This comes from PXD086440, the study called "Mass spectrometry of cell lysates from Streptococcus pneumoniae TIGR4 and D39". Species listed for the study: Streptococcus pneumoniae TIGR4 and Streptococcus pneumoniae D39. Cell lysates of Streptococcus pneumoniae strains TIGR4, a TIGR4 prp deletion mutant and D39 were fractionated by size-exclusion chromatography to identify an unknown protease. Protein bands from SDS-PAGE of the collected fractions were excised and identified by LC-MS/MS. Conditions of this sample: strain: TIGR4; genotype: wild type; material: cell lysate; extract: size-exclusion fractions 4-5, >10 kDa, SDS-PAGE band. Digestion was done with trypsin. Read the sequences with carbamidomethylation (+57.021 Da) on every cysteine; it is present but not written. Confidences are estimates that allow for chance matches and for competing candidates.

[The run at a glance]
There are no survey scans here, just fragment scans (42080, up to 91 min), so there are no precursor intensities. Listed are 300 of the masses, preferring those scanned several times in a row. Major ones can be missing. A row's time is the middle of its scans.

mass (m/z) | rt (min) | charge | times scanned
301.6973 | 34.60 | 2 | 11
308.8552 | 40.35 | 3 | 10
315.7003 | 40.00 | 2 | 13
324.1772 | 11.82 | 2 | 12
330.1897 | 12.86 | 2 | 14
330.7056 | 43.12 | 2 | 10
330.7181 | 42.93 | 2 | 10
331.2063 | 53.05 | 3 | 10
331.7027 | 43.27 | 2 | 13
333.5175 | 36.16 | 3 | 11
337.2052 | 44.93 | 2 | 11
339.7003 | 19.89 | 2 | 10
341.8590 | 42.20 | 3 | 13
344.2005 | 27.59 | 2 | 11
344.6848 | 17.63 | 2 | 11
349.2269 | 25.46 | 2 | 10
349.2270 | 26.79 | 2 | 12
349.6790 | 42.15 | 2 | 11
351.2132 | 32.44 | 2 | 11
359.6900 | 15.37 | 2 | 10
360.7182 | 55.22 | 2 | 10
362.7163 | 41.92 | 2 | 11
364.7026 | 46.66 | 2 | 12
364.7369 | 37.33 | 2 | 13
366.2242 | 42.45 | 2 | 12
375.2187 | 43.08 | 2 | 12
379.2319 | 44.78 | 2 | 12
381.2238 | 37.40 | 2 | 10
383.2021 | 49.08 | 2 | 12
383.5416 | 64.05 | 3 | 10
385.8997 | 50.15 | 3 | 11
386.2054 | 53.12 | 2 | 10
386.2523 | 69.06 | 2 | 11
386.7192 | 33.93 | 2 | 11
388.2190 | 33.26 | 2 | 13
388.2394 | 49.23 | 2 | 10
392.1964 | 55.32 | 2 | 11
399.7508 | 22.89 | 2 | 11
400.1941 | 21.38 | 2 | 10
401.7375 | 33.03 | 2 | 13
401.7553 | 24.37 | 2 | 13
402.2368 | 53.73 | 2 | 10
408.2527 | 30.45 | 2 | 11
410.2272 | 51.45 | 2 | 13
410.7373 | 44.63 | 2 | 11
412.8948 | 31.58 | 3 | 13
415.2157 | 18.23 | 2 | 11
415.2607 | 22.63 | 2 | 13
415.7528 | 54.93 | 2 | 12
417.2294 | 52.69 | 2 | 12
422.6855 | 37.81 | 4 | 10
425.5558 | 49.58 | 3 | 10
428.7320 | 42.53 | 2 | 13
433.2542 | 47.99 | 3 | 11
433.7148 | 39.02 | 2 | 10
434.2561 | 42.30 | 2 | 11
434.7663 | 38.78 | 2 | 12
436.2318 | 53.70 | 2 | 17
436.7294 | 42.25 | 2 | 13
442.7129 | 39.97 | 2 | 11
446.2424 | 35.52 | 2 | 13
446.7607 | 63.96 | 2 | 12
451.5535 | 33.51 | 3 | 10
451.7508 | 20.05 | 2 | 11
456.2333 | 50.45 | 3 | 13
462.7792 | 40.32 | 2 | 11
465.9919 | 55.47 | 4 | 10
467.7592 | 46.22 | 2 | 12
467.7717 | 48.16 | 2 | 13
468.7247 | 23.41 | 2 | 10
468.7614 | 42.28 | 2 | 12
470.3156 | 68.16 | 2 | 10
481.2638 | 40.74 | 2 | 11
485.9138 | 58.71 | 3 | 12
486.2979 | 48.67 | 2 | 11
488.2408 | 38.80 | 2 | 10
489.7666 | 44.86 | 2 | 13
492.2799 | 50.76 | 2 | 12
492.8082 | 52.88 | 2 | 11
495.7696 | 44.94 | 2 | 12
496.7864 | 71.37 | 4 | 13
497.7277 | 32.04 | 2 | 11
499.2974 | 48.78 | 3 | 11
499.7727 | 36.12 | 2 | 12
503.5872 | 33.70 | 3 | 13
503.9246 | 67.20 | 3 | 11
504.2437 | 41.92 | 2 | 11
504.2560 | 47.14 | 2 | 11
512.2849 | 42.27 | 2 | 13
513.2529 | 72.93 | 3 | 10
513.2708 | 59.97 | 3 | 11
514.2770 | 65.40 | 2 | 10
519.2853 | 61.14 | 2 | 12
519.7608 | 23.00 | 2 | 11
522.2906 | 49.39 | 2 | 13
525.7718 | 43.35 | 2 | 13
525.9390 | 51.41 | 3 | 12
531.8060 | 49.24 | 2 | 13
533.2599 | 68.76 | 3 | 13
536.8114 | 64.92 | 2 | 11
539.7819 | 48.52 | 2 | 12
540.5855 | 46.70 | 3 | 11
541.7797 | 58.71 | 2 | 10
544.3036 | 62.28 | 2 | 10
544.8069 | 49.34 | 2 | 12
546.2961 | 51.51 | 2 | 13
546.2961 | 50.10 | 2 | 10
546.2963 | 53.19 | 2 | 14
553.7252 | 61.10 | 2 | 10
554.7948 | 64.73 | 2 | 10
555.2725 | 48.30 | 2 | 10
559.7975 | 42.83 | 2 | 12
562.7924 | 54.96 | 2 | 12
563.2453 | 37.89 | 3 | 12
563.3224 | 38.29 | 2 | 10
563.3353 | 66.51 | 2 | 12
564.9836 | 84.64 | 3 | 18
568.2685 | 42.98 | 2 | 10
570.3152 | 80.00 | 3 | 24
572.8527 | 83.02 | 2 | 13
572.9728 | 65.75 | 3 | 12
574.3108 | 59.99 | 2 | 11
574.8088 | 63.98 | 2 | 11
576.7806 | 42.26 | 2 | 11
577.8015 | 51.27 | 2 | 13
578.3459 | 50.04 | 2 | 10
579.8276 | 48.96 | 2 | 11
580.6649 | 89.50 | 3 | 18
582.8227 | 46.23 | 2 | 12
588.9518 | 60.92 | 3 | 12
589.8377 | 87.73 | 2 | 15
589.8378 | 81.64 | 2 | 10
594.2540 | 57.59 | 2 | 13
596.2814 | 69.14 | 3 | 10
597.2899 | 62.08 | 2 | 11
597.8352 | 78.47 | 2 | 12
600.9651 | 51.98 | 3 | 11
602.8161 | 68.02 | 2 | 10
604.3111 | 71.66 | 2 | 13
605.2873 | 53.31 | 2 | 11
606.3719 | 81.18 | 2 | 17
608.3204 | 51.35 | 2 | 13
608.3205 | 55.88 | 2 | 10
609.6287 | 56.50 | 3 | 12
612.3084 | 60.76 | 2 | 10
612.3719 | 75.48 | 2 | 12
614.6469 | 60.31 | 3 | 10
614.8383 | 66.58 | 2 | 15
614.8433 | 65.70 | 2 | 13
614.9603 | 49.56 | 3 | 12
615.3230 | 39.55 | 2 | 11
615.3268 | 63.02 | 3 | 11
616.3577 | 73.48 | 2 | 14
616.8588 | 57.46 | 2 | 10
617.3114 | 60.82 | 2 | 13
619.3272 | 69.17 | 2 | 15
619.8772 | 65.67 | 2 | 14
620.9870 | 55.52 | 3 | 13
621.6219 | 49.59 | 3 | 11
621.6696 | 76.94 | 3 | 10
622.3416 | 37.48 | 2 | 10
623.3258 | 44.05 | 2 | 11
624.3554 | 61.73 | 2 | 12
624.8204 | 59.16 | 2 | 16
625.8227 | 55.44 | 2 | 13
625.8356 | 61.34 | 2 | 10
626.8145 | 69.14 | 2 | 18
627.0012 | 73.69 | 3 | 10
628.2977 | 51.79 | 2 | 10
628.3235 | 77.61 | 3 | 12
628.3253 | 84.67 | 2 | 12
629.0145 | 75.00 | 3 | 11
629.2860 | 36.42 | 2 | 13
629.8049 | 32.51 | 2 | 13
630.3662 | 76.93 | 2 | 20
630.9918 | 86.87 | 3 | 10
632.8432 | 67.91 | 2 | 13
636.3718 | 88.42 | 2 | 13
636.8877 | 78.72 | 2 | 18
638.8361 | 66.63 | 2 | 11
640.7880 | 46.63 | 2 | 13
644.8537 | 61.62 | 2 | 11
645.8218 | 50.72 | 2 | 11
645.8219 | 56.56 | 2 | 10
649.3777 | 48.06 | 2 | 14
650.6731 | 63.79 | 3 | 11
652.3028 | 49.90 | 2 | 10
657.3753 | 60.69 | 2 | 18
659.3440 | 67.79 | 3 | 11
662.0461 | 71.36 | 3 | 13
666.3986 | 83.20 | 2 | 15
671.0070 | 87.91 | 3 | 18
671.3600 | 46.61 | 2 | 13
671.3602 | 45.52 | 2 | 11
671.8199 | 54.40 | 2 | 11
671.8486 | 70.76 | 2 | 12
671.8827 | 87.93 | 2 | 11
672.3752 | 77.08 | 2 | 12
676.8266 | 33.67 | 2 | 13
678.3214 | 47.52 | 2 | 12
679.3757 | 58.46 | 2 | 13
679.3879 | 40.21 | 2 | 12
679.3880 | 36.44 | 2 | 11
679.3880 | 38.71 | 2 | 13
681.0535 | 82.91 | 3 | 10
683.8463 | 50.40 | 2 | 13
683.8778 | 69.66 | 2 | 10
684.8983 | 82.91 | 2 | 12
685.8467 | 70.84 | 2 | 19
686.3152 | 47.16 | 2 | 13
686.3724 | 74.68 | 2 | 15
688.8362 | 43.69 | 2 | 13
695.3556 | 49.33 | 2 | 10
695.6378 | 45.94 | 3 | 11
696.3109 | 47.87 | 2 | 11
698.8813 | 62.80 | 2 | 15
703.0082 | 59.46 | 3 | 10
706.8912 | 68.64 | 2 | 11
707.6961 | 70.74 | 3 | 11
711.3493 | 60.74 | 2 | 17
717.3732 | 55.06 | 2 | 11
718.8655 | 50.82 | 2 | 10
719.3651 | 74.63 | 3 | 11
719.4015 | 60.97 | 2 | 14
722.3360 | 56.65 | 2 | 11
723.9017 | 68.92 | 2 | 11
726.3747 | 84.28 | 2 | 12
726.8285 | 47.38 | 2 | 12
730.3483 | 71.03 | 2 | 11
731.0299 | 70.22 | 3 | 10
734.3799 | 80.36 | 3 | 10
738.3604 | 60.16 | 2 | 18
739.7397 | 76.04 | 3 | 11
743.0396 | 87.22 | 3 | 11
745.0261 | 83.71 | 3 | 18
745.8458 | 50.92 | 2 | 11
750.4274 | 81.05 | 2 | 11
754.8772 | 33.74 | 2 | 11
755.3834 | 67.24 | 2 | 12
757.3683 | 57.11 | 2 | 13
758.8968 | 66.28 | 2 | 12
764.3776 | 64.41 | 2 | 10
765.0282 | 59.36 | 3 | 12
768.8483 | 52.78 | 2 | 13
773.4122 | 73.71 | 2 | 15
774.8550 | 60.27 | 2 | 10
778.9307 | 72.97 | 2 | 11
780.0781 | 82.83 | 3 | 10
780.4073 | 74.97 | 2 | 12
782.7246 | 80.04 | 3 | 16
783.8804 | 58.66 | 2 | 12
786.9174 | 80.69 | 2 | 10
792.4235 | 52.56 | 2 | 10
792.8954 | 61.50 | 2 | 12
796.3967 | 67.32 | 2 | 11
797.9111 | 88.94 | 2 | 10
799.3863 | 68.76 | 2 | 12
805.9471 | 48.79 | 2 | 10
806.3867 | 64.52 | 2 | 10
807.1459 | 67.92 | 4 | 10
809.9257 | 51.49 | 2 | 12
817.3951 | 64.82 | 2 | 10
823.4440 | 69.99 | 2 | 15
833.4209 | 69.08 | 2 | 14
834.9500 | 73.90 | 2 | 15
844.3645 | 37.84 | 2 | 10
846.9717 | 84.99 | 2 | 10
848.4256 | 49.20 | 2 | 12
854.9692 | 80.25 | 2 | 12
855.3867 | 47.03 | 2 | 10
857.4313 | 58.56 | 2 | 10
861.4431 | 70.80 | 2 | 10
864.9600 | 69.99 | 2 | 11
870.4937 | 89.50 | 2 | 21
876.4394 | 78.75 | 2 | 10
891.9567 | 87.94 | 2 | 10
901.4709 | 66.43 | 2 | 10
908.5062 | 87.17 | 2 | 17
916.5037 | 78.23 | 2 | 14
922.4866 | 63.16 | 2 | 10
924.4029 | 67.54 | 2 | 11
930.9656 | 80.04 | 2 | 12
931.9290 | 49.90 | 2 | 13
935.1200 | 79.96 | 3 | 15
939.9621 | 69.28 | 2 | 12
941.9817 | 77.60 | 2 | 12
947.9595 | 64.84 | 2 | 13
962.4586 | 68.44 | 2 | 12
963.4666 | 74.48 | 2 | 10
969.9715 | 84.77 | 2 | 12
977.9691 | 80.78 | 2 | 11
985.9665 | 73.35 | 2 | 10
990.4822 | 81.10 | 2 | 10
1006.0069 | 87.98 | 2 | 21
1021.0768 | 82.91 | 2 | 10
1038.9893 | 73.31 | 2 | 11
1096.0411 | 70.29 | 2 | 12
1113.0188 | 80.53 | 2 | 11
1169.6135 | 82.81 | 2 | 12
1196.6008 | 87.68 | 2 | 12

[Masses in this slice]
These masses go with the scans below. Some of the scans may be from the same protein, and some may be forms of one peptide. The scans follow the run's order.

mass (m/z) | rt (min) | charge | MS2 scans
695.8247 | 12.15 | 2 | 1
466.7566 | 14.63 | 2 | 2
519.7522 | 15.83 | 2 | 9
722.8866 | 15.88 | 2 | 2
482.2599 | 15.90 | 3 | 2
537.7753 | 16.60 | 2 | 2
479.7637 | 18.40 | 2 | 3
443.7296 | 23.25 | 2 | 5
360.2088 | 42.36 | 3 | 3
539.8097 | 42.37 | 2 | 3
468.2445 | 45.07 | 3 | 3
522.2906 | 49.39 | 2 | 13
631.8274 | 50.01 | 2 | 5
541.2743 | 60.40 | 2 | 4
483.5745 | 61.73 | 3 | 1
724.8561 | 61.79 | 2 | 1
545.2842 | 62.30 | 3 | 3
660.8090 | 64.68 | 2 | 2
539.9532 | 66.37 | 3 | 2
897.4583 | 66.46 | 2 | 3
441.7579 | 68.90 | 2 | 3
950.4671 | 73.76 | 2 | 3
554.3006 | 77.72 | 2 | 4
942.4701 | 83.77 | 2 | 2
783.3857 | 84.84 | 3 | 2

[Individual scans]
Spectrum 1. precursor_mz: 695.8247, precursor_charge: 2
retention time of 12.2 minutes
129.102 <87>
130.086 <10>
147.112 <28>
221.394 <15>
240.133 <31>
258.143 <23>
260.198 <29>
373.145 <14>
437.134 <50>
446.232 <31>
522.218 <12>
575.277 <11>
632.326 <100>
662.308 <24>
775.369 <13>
Peptide candidates:
* EKDDQLSEGNQK: fairly high
Assignments: y(1) +K at 147.11 | y(4) +GNQ at 446.23 | y(5) +E at 575.28 | y(6) +S at 662.31 | b(2) +EK at 258.14 | y(1)-H2O at 129.10 | y(1)-NH3 at 130.09 | b(2)-H2O at 240.13

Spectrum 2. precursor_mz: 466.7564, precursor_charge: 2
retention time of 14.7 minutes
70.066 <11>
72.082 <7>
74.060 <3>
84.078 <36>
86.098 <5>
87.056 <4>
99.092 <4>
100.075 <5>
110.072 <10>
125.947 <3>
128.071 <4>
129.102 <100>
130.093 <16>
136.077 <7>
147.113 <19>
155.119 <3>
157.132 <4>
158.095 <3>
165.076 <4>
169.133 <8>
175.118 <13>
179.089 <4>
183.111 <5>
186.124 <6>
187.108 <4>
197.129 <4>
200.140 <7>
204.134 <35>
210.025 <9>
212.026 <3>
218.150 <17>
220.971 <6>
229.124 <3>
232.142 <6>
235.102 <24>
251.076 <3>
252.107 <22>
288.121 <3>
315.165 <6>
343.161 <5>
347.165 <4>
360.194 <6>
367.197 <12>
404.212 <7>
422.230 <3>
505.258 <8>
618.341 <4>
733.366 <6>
Peptide candidates:
* AKDITGEAK: high
Assignments: y(1) +K at 147.11 | y(2) +A at 218.15 | y(4) +GE at 404.21 | y(5) +T at 505.26 | y(6) +I at 618.34 | y(7) +D at 733.37 | y(7)++ at 367.20 | b(2) +AK at 200.14 | b(3) +D at 315.17 | y(1)-H2O at 129.10 | y(8)-H2O++ at 422.23 | b(2)-NH3 at 183.11 | immonium T at 74.06 | immonium L/I at 86.10

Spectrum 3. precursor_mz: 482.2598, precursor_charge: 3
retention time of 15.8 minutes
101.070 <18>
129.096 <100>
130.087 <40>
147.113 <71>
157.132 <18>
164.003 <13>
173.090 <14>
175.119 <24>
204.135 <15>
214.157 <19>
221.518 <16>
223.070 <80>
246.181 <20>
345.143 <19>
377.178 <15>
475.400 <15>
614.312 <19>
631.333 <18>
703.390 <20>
Peptide candidates:
* KIEQDQSEQIVK: fairly high
Assignments: y(1) +K at 147.11 | y(2) +V at 246.18 | y(6) at 703.39 | b(5) at 614.31 | y(1)-NH3 at 130.09 | int QSE at 345.14 | immonium Q at 101.07

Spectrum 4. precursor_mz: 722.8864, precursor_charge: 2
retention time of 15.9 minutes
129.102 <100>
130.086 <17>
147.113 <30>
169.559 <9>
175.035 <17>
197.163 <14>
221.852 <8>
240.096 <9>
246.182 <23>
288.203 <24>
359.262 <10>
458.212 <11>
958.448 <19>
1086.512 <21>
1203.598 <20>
Peptide candidates:
* KIEQDQSEQIVK: fairly high
Assignments: y(1) +K at 147.11 | y(2) +V at 246.18 | y(3) +I at 359.26 | y(10) at 1203.60 | b(8) at 958.45 | b(9) +Q at 1086.51 | y(1)-H2O at 129.10 | y(1)-NH3 at 130.09

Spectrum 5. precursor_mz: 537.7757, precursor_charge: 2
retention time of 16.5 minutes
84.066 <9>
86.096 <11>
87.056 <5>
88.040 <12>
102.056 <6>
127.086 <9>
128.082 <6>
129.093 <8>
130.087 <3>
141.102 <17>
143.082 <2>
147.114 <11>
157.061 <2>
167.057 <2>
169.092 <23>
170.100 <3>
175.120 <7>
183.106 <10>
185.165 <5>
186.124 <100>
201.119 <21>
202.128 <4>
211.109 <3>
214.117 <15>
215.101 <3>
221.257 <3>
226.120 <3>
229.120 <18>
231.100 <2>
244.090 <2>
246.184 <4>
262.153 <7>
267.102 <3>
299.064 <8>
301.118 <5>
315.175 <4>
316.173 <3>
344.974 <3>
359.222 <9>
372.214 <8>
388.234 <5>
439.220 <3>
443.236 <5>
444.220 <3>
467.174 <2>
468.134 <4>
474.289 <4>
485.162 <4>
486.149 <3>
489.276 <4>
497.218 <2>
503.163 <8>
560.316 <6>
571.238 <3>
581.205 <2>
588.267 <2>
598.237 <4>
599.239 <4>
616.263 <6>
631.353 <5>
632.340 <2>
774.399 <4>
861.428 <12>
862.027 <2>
Peptide candidates:
* NVSGNEDLVK: high
Assignments: y(1) +K at 147.11 | y(2) +V at 246.18 | y(4) +DL at 474.29 | y(7) +GNE at 774.40 | y(8) +S at 861.43 | b(2) +NV at 214.12 | y(1)-NH3 at 130.09 | a(1) at 87.06 | a(2) at 186.12 | immonium L/I at 86.10 | immonium D at 88.04 | immonium E at 102.06

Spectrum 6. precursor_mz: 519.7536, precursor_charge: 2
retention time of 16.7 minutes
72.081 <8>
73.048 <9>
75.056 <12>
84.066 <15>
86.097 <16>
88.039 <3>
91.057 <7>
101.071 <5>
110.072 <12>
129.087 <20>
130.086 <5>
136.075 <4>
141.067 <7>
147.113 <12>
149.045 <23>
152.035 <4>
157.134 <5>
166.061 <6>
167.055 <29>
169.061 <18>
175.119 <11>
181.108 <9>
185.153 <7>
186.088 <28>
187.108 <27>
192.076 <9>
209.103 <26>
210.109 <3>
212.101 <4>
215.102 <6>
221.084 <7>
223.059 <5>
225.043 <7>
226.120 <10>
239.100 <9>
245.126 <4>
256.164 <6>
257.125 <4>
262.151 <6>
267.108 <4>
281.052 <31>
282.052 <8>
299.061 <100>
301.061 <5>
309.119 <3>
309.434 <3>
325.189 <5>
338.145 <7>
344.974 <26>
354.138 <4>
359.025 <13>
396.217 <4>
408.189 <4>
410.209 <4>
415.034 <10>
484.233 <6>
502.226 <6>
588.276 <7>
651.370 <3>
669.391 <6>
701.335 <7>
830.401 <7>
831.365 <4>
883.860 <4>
Peptide candidates:
* AHELYYSR: high
Assignments: y(1) +R at 175.12 | y(2) +S at 262.15 | y(4) +YY at 588.28 | y(6) +EL at 830.40 | y(7)++ +H at 484.23 | b(2) +AH at 209.10 | b(3) +E at 338.15 | b(4)++ +L at 226.12 | y(2)-NH3 at 245.13 | y(3)-NH3 at 408.19 | a(2) at 181.11 | immonium L/I at 86.10 | immonium H at 110.07 | immonium Y at 136.08 | b(2) M+1 at 210.11

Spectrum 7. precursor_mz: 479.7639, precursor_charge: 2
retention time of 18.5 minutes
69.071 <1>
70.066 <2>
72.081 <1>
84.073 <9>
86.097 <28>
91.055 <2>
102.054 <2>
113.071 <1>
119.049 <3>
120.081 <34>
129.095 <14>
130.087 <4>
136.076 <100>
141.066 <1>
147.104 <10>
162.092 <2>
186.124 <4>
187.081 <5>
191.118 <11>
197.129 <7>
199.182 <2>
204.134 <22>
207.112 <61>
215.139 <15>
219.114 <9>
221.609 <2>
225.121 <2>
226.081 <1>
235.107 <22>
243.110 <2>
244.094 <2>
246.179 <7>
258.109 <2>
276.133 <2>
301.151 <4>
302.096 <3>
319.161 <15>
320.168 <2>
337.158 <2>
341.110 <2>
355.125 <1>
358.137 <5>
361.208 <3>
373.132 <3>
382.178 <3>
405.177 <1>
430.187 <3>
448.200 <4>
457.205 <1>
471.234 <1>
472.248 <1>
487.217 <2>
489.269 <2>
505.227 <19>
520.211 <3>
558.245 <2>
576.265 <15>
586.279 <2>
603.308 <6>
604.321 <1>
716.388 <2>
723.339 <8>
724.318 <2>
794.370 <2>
Peptide candidates:
* ELINQDVK: fairly high
Assignments: y(2) +VK at 246.18 | y(3) +D at 361.21 | y(4) +Q at 489.27 | y(5) +N at 603.31 | y(6) +I at 716.39 | y(1)-NH3 at 130.09 | y(4)-NH3 at 472.25 | y(5)-NH3 at 586.28 | b(2)-H2O at 225.12 | a(1) at 102.05 | a(2) at 215.14 | immonium V at 72.08 | immonium L/I at 86.10
Probable co-eluting peptide: YAFAGEDGK, 2+, precursor 479.22. Ions: y(2) at 204.13 | b(2) at 235.11 | y(3) at 319.16 | b(3) at 382.18 | y(4) at 448.20 | y(5) at 505.23 | y(6) at 576.27 | y(8) at 794.37

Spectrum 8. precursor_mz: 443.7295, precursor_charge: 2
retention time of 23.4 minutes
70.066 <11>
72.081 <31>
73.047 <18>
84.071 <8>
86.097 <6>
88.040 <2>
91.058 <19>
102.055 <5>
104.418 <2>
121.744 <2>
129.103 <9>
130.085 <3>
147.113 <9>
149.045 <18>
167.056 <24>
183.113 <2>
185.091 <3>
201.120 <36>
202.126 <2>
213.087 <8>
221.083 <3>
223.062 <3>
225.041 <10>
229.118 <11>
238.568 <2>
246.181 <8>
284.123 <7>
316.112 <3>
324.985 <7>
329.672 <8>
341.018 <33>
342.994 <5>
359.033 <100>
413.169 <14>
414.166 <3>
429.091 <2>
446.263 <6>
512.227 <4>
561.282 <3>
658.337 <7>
Peptide candidates:
* VEPDAEVK: high
Assignments: y(1) +K at 147.11 | y(2) +V at 246.18 | y(4) +AE at 446.26 | y(5) +D at 561.28 | y(6) +P at 658.34 | y(6)++ at 329.67 | b(2) +VE at 229.12 | b(5) +PDA at 512.23 | y(1)-H2O at 129.10 | y(1)-NH3 at 130.09 | a(2) at 201.12 | int PDA at 284.12 | int DAE at 316.11 | immonium P at 70.07 | immonium V at 72.08 | immonium D at 88.04 | immonium E at 102.06

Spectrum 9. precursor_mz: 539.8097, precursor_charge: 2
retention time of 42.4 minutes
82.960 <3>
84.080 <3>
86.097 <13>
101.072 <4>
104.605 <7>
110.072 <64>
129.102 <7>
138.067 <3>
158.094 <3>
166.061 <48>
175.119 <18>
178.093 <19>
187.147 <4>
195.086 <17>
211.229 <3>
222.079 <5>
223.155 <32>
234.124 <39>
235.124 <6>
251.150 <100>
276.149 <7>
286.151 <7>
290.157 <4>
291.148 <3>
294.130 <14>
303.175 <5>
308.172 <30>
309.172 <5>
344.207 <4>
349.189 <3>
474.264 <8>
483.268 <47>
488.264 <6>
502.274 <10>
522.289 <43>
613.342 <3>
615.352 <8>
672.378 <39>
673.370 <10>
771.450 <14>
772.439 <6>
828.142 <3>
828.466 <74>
Peptide candidates:
* LHGVGIAQQR: high
Assignments: y(1) +R at 175.12 | y(2) +Q at 303.18 | y(4) +AQ at 502.27 | y(5) +I at 615.35 | y(6) +G at 672.38 | y(7) +V at 771.45 | y(8) +G at 828.47 | y(9)++ +H at 483.27 | b(2) +LH at 251.15 | b(3) +G at 308.17 | y(1)-NH3 at 158.09 | y(2)-NH3 at 286.15 | b(3)-H2O at 290.16 | a(2) at 223.16 | int HG at 195.09 | immonium L/I at 86.10 | immonium Q at 101.07 | immonium H at 110.07

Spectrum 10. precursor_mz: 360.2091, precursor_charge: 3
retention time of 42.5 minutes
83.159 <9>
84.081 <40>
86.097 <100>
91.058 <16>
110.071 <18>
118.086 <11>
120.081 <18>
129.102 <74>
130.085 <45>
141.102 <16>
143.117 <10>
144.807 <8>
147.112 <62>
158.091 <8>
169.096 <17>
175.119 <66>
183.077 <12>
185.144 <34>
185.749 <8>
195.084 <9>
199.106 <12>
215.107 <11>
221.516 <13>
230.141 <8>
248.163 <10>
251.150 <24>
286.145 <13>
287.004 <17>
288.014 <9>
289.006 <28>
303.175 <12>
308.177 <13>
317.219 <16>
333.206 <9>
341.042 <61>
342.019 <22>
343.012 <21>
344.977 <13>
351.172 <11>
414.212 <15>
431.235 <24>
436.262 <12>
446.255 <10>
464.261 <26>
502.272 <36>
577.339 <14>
The same neutral mass as scan 9, at another charge and at about the same time. The peaks in common include that scan's b(2), y(1), y(2) and y(4).
Peptide candidates:
* LHGVGIAQQR: high
Assignments: y(1) +R at 175.12 | y(2) +Q at 303.18 | y(3) +Q at 431.24 | y(4) +A at 502.27 | b(2) +LH at 251.15 | b(5) +GVG at 464.26 | b(6) +I at 577.34 | y(1)-NH3 at 158.09 | y(3)-NH3 at 414.21 | b(5)-H2O at 446.26 | immonium L/I at 86.10 | immonium H at 110.07

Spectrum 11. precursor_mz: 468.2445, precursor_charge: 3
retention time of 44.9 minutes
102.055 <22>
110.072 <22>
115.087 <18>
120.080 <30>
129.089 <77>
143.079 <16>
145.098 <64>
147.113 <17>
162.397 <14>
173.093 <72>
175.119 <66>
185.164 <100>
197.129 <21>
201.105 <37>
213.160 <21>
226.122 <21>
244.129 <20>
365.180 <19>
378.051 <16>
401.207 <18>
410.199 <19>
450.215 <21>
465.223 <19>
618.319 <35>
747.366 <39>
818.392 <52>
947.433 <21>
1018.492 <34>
Peptide candidates:
* IVTAAEAEAEKDR: high
Assignments: y(1) +R at 175.12 | y(5) at 618.32 | y(6) +E at 747.37 | y(7) +A at 818.39 | y(8) +E at 947.43 | y(9) +A at 1018.49 | b(2) +IV at 213.16 | y(3)-NH3 at 401.21 | y(6)-H2O++ at 365.18 | y(8)-H2O++ at 465.22 | a(2) at 185.16 | int TA-CO at 145.10 | int TA at 173.09 | int KD at 244.13 | immonium E at 102.06

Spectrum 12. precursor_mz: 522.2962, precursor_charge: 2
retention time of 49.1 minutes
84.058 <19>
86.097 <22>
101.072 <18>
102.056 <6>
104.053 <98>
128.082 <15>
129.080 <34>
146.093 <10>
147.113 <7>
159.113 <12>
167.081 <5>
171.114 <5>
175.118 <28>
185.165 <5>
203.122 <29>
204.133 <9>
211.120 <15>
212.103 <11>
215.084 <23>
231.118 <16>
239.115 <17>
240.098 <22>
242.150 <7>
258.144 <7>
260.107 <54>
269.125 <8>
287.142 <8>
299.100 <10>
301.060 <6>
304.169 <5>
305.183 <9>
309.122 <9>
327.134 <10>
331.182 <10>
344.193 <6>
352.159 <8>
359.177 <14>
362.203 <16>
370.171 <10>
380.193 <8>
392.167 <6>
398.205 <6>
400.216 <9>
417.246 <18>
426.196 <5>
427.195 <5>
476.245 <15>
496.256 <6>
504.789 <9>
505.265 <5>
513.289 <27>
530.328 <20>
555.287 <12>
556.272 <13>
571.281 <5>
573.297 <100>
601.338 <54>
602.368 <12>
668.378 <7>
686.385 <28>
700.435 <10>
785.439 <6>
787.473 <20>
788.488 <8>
Peptide candidates:
* QQSVAIIER: high
Assignments: y(1) +R at 175.12 | y(3) +IE at 417.25 | y(4) +I at 530.33 | y(6) +VA at 700.44 | y(7) +S at 787.47 | y(3)-NH3 at 400.22 | b(2)-H2O at 239.12 | b(2)-NH3 at 240.10 | b(3)-NH3 at 327.13 | b(4)-NH3 at 426.20 | b(5)-H2O at 496.26 | a(1) at 101.07 | precursor-H2O++ at 513.29 | int SVA at 258.14 | immonium L/I at 86.10 | immonium E at 102.06
Probable co-eluting peptide: GAMVLPNGTGK, 2+, precursor 522.78. Ions: y(1) at 147.11 | y(2) at 204.13 | b(3) at 260.11 | y(3) at 305.18 | b(4) at 359.18 | y(4) at 362.20 | y(5) at 476.25 | y(6) at 573.30 | y(7) at 686.39

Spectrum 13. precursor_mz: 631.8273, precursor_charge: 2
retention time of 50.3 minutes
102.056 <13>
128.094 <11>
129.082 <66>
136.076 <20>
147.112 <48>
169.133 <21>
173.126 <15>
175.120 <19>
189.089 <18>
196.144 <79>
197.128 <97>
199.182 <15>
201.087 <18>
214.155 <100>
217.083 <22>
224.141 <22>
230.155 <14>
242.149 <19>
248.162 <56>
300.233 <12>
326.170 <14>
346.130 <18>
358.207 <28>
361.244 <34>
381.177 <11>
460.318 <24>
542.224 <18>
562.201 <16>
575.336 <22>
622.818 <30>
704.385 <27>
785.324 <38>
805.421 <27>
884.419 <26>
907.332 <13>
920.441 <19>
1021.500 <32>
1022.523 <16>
Peptide candidates:
* QITDTEDVLTK: high
Assignments: y(1) +K at 147.11 | y(2) +T at 248.16 | y(3) +L at 361.24 | y(4) +V at 460.32 | y(5) +D at 575.34 | y(6) +E at 704.39 | y(7) +T at 805.42 | y(8) +D at 920.44 | y(9) +T at 1021.50 | b(2) +QI at 242.15 | b(2)-H2O at 224.14 | b(3)-NH3 at 326.17 | b(7)-H2O at 785.32 | a(2) at 214.16 | precursor-H2O++ at 622.82 | int TD-CO at 189.09 | int TD at 217.08 | immonium E at 102.06

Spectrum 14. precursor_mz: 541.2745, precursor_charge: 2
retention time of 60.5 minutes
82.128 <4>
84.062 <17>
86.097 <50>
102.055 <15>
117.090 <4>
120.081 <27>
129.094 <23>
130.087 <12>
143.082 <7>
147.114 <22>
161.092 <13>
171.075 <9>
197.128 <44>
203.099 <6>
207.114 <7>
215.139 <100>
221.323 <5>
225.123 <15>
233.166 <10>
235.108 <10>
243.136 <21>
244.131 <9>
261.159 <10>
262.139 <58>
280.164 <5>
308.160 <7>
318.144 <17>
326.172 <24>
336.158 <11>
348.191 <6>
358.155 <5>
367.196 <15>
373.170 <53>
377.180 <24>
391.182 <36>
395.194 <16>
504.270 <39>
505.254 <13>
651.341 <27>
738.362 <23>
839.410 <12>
Peptide candidates:
* ELTSFIEDK: high
Assignments: y(1) +K at 147.11 | y(2) +D at 262.14 | y(3) +E at 391.18 | y(4) +I at 504.27 | y(5) +F at 651.34 | y(5)++ at 326.17 | y(6) +S at 738.36 | y(7) +T at 839.41 | b(2) +EL at 243.14 | y(1)-NH3 at 130.09 | y(2)-H2O at 244.13 | y(3)-H2O at 373.17 | b(2)-H2O at 225.12 | a(1) at 102.06 | a(2) at 215.14 | int SF-CO at 207.11 | int FI-CO at 233.17 | int SF at 235.11 | int FI at 261.16 | int TSF-H2O at 318.14 | int TSF at 336.16 | int SFI at 348.19 | immonium L/I at 86.10 | immonium F at 120.08

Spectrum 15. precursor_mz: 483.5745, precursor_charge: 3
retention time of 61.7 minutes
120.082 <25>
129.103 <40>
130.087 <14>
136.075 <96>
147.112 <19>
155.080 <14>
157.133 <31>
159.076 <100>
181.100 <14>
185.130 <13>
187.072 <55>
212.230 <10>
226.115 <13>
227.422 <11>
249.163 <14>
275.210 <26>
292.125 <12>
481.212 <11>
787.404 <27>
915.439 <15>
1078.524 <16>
Peptide candidates:
* DAALYQSYFDKK: high
Assignments: y(1) +K at 147.11 | y(2) +K at 275.21 | y(6) at 787.40 | y(7) +Q at 915.44 | y(8) +Y at 1078.52 | b(2) +DA at 187.07 | y(1)-H2O at 129.10 | y(1)-NH3 at 130.09 | a(2) at 159.08 | int AL-CO at 157.13 | int AL at 185.13 | immonium F at 120.08 | immonium Y at 136.08

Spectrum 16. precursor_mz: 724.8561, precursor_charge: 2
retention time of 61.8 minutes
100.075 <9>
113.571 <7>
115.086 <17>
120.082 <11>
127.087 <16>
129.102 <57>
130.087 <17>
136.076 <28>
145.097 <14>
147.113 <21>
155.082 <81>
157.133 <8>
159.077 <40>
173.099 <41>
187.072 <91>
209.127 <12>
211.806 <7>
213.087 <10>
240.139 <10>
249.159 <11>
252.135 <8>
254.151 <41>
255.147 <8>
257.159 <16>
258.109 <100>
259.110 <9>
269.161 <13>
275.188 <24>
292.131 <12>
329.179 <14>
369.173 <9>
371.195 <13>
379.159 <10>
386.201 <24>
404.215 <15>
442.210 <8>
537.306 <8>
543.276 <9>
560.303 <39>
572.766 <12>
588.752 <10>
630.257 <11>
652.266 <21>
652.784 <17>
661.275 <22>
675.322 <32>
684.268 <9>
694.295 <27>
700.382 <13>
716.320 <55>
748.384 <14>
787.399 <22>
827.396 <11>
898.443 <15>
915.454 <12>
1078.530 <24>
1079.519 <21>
The same neutral mass as scan 15, in a different charge state and at about the same time. The peaks in common include scan 15's b(2), y(1), y(6), y(7) and y(8).
Peptide candidates:
* DAALYQSYFDKK: high
Assignments: y(1) +K at 147.11 | y(4) +FDK at 537.31 | y(6) +SY at 787.40 | y(7) +Q at 915.45 | y(8) +Y at 1078.53 | b(2) +DA at 187.07 | b(3) +A at 258.11 | b(4) +L at 371.20 | y(1)-H2O at 129.10 | y(1)-NH3 at 130.09 | y(7)-NH3 at 898.44 | a(2) at 159.08 | immonium F at 120.08 | immonium Y at 136.08

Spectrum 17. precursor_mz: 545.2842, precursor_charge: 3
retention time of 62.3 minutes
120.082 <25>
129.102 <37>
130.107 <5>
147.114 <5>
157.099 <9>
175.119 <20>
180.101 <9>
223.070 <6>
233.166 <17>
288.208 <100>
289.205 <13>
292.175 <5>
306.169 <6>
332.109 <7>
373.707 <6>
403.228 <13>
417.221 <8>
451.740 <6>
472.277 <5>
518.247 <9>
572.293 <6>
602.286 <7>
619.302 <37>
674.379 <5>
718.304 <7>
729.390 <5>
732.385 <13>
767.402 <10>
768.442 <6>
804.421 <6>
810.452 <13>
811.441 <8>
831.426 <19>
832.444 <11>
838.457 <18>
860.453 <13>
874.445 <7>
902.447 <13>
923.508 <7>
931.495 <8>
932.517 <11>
Peptide candidates:
* LM(ox)RPPYGAITDDIR: high
Assignments: y(1) +R at 175.12 | y(2) +I at 288.21 | y(3) +D at 403.23 | y(4) +D at 518.25 | y(5) +T at 619.30 | y(6) +I at 732.39 | y(8) +GA at 860.45 | b(3) +LM(ox)R at 417.22 | b(5)++ +PP at 306.17 | b(7) +YG at 831.43 | b(8) +A at 902.45 | b(8)++ at 451.74 | y(5)-NH3 at 602.29 | b(8)-CH4SO at 838.46 | int TDD at 332.11

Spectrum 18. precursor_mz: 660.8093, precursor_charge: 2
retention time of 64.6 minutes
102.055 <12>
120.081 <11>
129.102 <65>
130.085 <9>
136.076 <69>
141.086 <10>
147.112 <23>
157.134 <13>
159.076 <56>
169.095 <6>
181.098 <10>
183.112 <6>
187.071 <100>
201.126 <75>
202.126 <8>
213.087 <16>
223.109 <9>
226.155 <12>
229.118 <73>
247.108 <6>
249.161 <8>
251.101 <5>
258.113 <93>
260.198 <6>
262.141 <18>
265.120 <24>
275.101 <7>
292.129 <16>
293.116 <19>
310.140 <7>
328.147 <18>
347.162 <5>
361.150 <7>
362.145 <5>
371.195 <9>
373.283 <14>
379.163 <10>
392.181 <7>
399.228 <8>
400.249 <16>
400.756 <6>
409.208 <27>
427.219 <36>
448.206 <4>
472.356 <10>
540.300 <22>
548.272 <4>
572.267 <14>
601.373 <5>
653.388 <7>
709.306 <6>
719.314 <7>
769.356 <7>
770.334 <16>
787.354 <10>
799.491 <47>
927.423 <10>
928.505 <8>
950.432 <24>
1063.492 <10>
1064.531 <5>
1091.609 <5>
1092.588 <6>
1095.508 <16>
Relative to scan 16, this peptide measures about 128.09 Da lighter. Recurring here: that scan's b(2), b(3), b(4) and y(1). Moved by the same mass: that scan's y(4) to 409.21 (y(3) here), y(7) to 787.35 (y(6) here), y(8) to 950.43 (y(7) here).
Peptide candidates:
* DAALYQSYFDK: high
Assignments: y(1) +K at 147.11 | y(2) +D at 262.14 | y(3) +F at 409.21 | y(4) +Y at 572.27 | y(6) +QS at 787.35 | y(7) +Y at 950.43 | y(8) +L at 1063.49 | b(2) +DA at 187.07 | b(3) +A at 258.11 | b(4) +L at 371.20 | y(1)-H2O at 129.10 | y(1)-NH3 at 130.09 | y(3)-NH3 at 392.18 | y(6)-H2O at 769.36 | y(6)-NH3 at 770.33 | a(2) at 159.08 | int SY-CO at 223.11 | int SY at 251.10 | int YQ at 292.13 | int YQS-H2O at 361.15 | int YQS at 379.16 | immonium F at 120.08 | immonium Y at 136.08

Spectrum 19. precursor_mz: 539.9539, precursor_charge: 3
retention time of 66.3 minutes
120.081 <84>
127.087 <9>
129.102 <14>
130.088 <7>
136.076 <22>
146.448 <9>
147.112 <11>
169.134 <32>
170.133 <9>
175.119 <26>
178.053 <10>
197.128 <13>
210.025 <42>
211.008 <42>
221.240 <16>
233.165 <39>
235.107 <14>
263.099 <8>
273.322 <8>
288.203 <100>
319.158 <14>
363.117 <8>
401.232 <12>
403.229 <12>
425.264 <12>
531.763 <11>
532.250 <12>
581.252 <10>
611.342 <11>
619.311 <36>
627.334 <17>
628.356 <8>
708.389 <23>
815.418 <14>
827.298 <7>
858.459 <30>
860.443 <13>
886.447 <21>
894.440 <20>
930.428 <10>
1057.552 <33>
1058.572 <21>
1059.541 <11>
Compared with scan 17, this peptide measures about 15.99 Da lighter. Recurring here: that scan's y(1), y(2), y(3), y(5) and y(8). Shifted by that mass: scan 17's b(3) to 401.23, b(7) to 815.42, b(8) to 886.45.
Peptide candidates:
* LMRPPYGAITDDIR: high
Assignments: y(1) +R at 175.12 | y(2) +I at 288.20 | y(3) +D at 403.23 | y(5) +TD at 619.31 | y(8) +GAI at 860.44 | b(3) +LMR at 401.23 | b(7) at 815.42 | b(8) +A at 886.45 | a(8) at 858.46 | immonium Y at 136.08

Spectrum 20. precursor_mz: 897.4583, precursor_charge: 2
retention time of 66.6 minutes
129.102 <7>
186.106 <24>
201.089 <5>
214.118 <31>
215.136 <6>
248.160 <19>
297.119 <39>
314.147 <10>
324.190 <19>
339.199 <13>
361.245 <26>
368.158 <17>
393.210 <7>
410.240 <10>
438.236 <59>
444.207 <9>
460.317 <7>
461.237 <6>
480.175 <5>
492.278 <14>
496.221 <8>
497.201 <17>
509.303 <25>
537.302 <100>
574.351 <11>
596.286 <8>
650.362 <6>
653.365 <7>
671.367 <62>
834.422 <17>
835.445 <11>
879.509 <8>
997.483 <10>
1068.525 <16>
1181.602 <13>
Peptide candidates:
* QGQAEVIAYYPLQGEK: fairly high
Assignments: y(4) at 461.24 | y(6) +PL at 671.37 | y(7) +Y at 834.42 | y(8) +Y at 997.48 | y(9) +A at 1068.53 | y(10) +I at 1181.60 | b(3) +QGQ at 314.15 | y(1)-H2O at 129.10 | y(4)-NH3 at 444.21 | y(6)-H2O at 653.37 | b(3)-NH3 at 297.12 | b(4)-NH3 at 368.16 | b(5)-H2O at 496.22 | b(5)-NH3 at 497.20 | int PLQ at 339.20

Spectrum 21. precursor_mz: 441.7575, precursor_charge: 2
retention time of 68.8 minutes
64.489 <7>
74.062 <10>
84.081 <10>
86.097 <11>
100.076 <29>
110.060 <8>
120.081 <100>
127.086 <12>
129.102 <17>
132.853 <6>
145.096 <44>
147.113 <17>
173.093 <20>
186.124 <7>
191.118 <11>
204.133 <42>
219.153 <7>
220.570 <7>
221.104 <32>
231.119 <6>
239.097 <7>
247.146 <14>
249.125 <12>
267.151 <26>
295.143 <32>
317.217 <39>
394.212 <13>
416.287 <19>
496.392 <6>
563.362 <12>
Peptide candidates:
* ATFFVLGK: high
Assignments: y(1) +K at 147.11 | y(2) +G at 204.13 | y(3) +L at 317.22 | y(4) +V at 416.29 | y(5) +F at 563.36 | b(2) +AT at 173.09 | y(1)-H2O at 129.10 | y(2)-H2O at 186.12 | a(2) at 145.10 | int FV at 247.15 | int TF at 249.13 | int FF-CO at 267.15 | int FF at 295.14 | int FFV at 394.21 | immonium T at 74.06 | immonium K-NH3 at 84.08 | immonium L/I at 86.10 | immonium F at 120.08

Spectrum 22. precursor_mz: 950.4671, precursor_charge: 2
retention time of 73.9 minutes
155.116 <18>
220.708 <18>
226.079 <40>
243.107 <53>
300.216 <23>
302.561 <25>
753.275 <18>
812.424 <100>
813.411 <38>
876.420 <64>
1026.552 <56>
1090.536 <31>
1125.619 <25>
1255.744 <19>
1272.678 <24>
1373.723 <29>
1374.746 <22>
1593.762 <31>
Peptide candidates:
* NQGYTFVTIPEM(ox)LNTR: low
Assignments: y(7) at 876.42 | y(9) +TI at 1090.54 | b(2) +NQ at 243.11 | y(7)-CH4SO at 812.42 | y(9)-CH4SO at 1026.55 | y(10)-CH4SO at 1125.62 | b(2)-NH3 at 226.08

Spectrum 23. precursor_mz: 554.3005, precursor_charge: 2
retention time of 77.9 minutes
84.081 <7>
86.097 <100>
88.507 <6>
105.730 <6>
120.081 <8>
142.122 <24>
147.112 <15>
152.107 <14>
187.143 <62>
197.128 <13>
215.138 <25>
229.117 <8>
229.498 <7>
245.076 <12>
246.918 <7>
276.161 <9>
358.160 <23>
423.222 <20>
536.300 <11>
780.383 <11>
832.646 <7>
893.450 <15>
Peptide candidates:
* LTLDELFEK: high
Assignments: y(1) +K at 147.11 | y(2) +E at 276.16 | y(3) +F at 423.22 | y(4) +L at 536.30 | y(6) +DE at 780.38 | y(7) +L at 893.45 | b(2) +LT at 215.14 | b(2)-H2O at 197.13 | a(2) at 187.14 | int LD at 229.12 | int DE at 245.08 | int LDE at 358.16 | immonium K-NH3 at 84.08 | immonium L/I at 86.10 | immonium F at 120.08

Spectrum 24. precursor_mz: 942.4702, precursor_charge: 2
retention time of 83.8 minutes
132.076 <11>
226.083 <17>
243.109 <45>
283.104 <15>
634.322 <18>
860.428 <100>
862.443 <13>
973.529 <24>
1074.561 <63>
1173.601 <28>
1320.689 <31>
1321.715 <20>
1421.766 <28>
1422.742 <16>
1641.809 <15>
Peptide candidates:
* NQGYTFVTIPEMLNTR: fairly high
Assignments: y(5) at 634.32 | y(7) +PE at 860.43 | y(8) +I at 973.53 | y(9) +T at 1074.56 | y(11) +FV at 1320.69 | y(12) +T at 1421.77 | y(14) +GY at 1641.81 | b(2) +NQ at 243.11 | b(2)-NH3 at 226.08 | b(3)-NH3 at 283.10

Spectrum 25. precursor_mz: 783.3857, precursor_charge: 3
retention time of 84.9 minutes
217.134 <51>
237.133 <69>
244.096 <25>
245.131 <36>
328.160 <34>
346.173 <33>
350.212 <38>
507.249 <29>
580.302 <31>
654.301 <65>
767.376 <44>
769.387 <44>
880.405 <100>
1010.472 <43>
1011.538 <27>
Peptide candidates:
* VHLTEDGQPFTLDQLFSDASK: fairly high
Assignments: y(6) at 654.30 | y(7) +L at 767.38 | y(9) +DQ at 1010.47 | b(2) +VH at 237.13 | b(3) +L at 350.21 | b(5) +TE at 580.30 | b(8) +DGQ at 880.41 | b(4)-H2O++ at 217.13 | int PFT-H2O at 328.16 | int PFT at 346.17

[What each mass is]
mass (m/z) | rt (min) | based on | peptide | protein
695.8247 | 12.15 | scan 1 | EKDDQLSEGNQK | pgdA
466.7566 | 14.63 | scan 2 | AKDITGEAK | lepB
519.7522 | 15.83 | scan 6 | AHELYYSR | pgdA
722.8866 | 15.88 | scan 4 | KIEQDQSEQIVK | pgdA
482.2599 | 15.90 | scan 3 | KIEQDQSEQIVK | pgdA
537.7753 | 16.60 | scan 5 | NVSGNEDLVK | pgdA
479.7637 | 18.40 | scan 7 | ELINQDVK | pgdA
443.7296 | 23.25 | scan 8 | VEPDAEVK | Hypersensitive-induced reaction protein 4 (A0A0H2ZQC2)
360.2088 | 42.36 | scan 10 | LHGVGIAQQR | Hypersensitive-induced reaction protein 4 (A0A0H2ZQC2)
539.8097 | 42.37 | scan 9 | LHGVGIAQQR | Hypersensitive-induced reaction protein 4 (A0A0H2ZQC2)
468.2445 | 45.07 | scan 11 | IVTAAEAEAEKDR | Hypersensitive-induced reaction protein 4 (A0A0H2ZQC2)
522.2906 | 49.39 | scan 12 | QQSVAIIER | Hypersensitive-induced reaction protein 4 (A0A0H2ZQC2)
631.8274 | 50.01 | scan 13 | QITDTEDVLTK | pgdA
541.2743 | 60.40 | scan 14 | ELTSFIEDK | pgdA
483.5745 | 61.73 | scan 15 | DAALYQSYFDKK | pgdA
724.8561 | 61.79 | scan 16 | DAALYQSYFDKK | pgdA
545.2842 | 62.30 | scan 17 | LM(ox)RPPYGAITDDIR | pgdA
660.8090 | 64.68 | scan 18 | DAALYQSYFDK | pgdA
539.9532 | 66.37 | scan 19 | LMRPPYGAITDDIR | pgdA
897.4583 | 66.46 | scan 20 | QGQAEVIAYYPLQGEK | pgdA
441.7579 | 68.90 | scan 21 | ATFFVLGK | pgdA
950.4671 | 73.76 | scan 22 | NQGYTFVTIPEM(ox)LNTR (uncertain) | pgdA, if the peptide is right
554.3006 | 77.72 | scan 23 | LTLDELFEK | Hypersensitive-induced reaction protein 4 (A0A0H2ZQC2)
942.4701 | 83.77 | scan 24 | NQGYTFVTIPEMLNTR | pgdA
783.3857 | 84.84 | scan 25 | VHLTEDGQPFTLDQLFSDASK | pgdA

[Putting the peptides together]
- Scans 1, 3, 4, 5, 6, 7, 13, 14, 15, 16, 17, 18, 19, 20, 21, 24 and 25: 14 peptides of Peptidoglycan-N-acetylglucosamine deacetylase (pgdA, Q8DP63). These scans cover residues 56-67, 72-87, 94-101, 153-173, 181-201, 254-265, 297-314, 344-354, 362-375, 436-451 and 454-461 of its 463 residues. Scan 22 may belong here too.
- Scans 8, 9, 10, 11, 12 and 23: 5 peptides of Hypersensitive-induced reaction protein 4 (SPD_1984, A0A0H2ZQC2). These scans cover residues 29-37, 129-137, 168-175 and 202-224 of its 299 residues.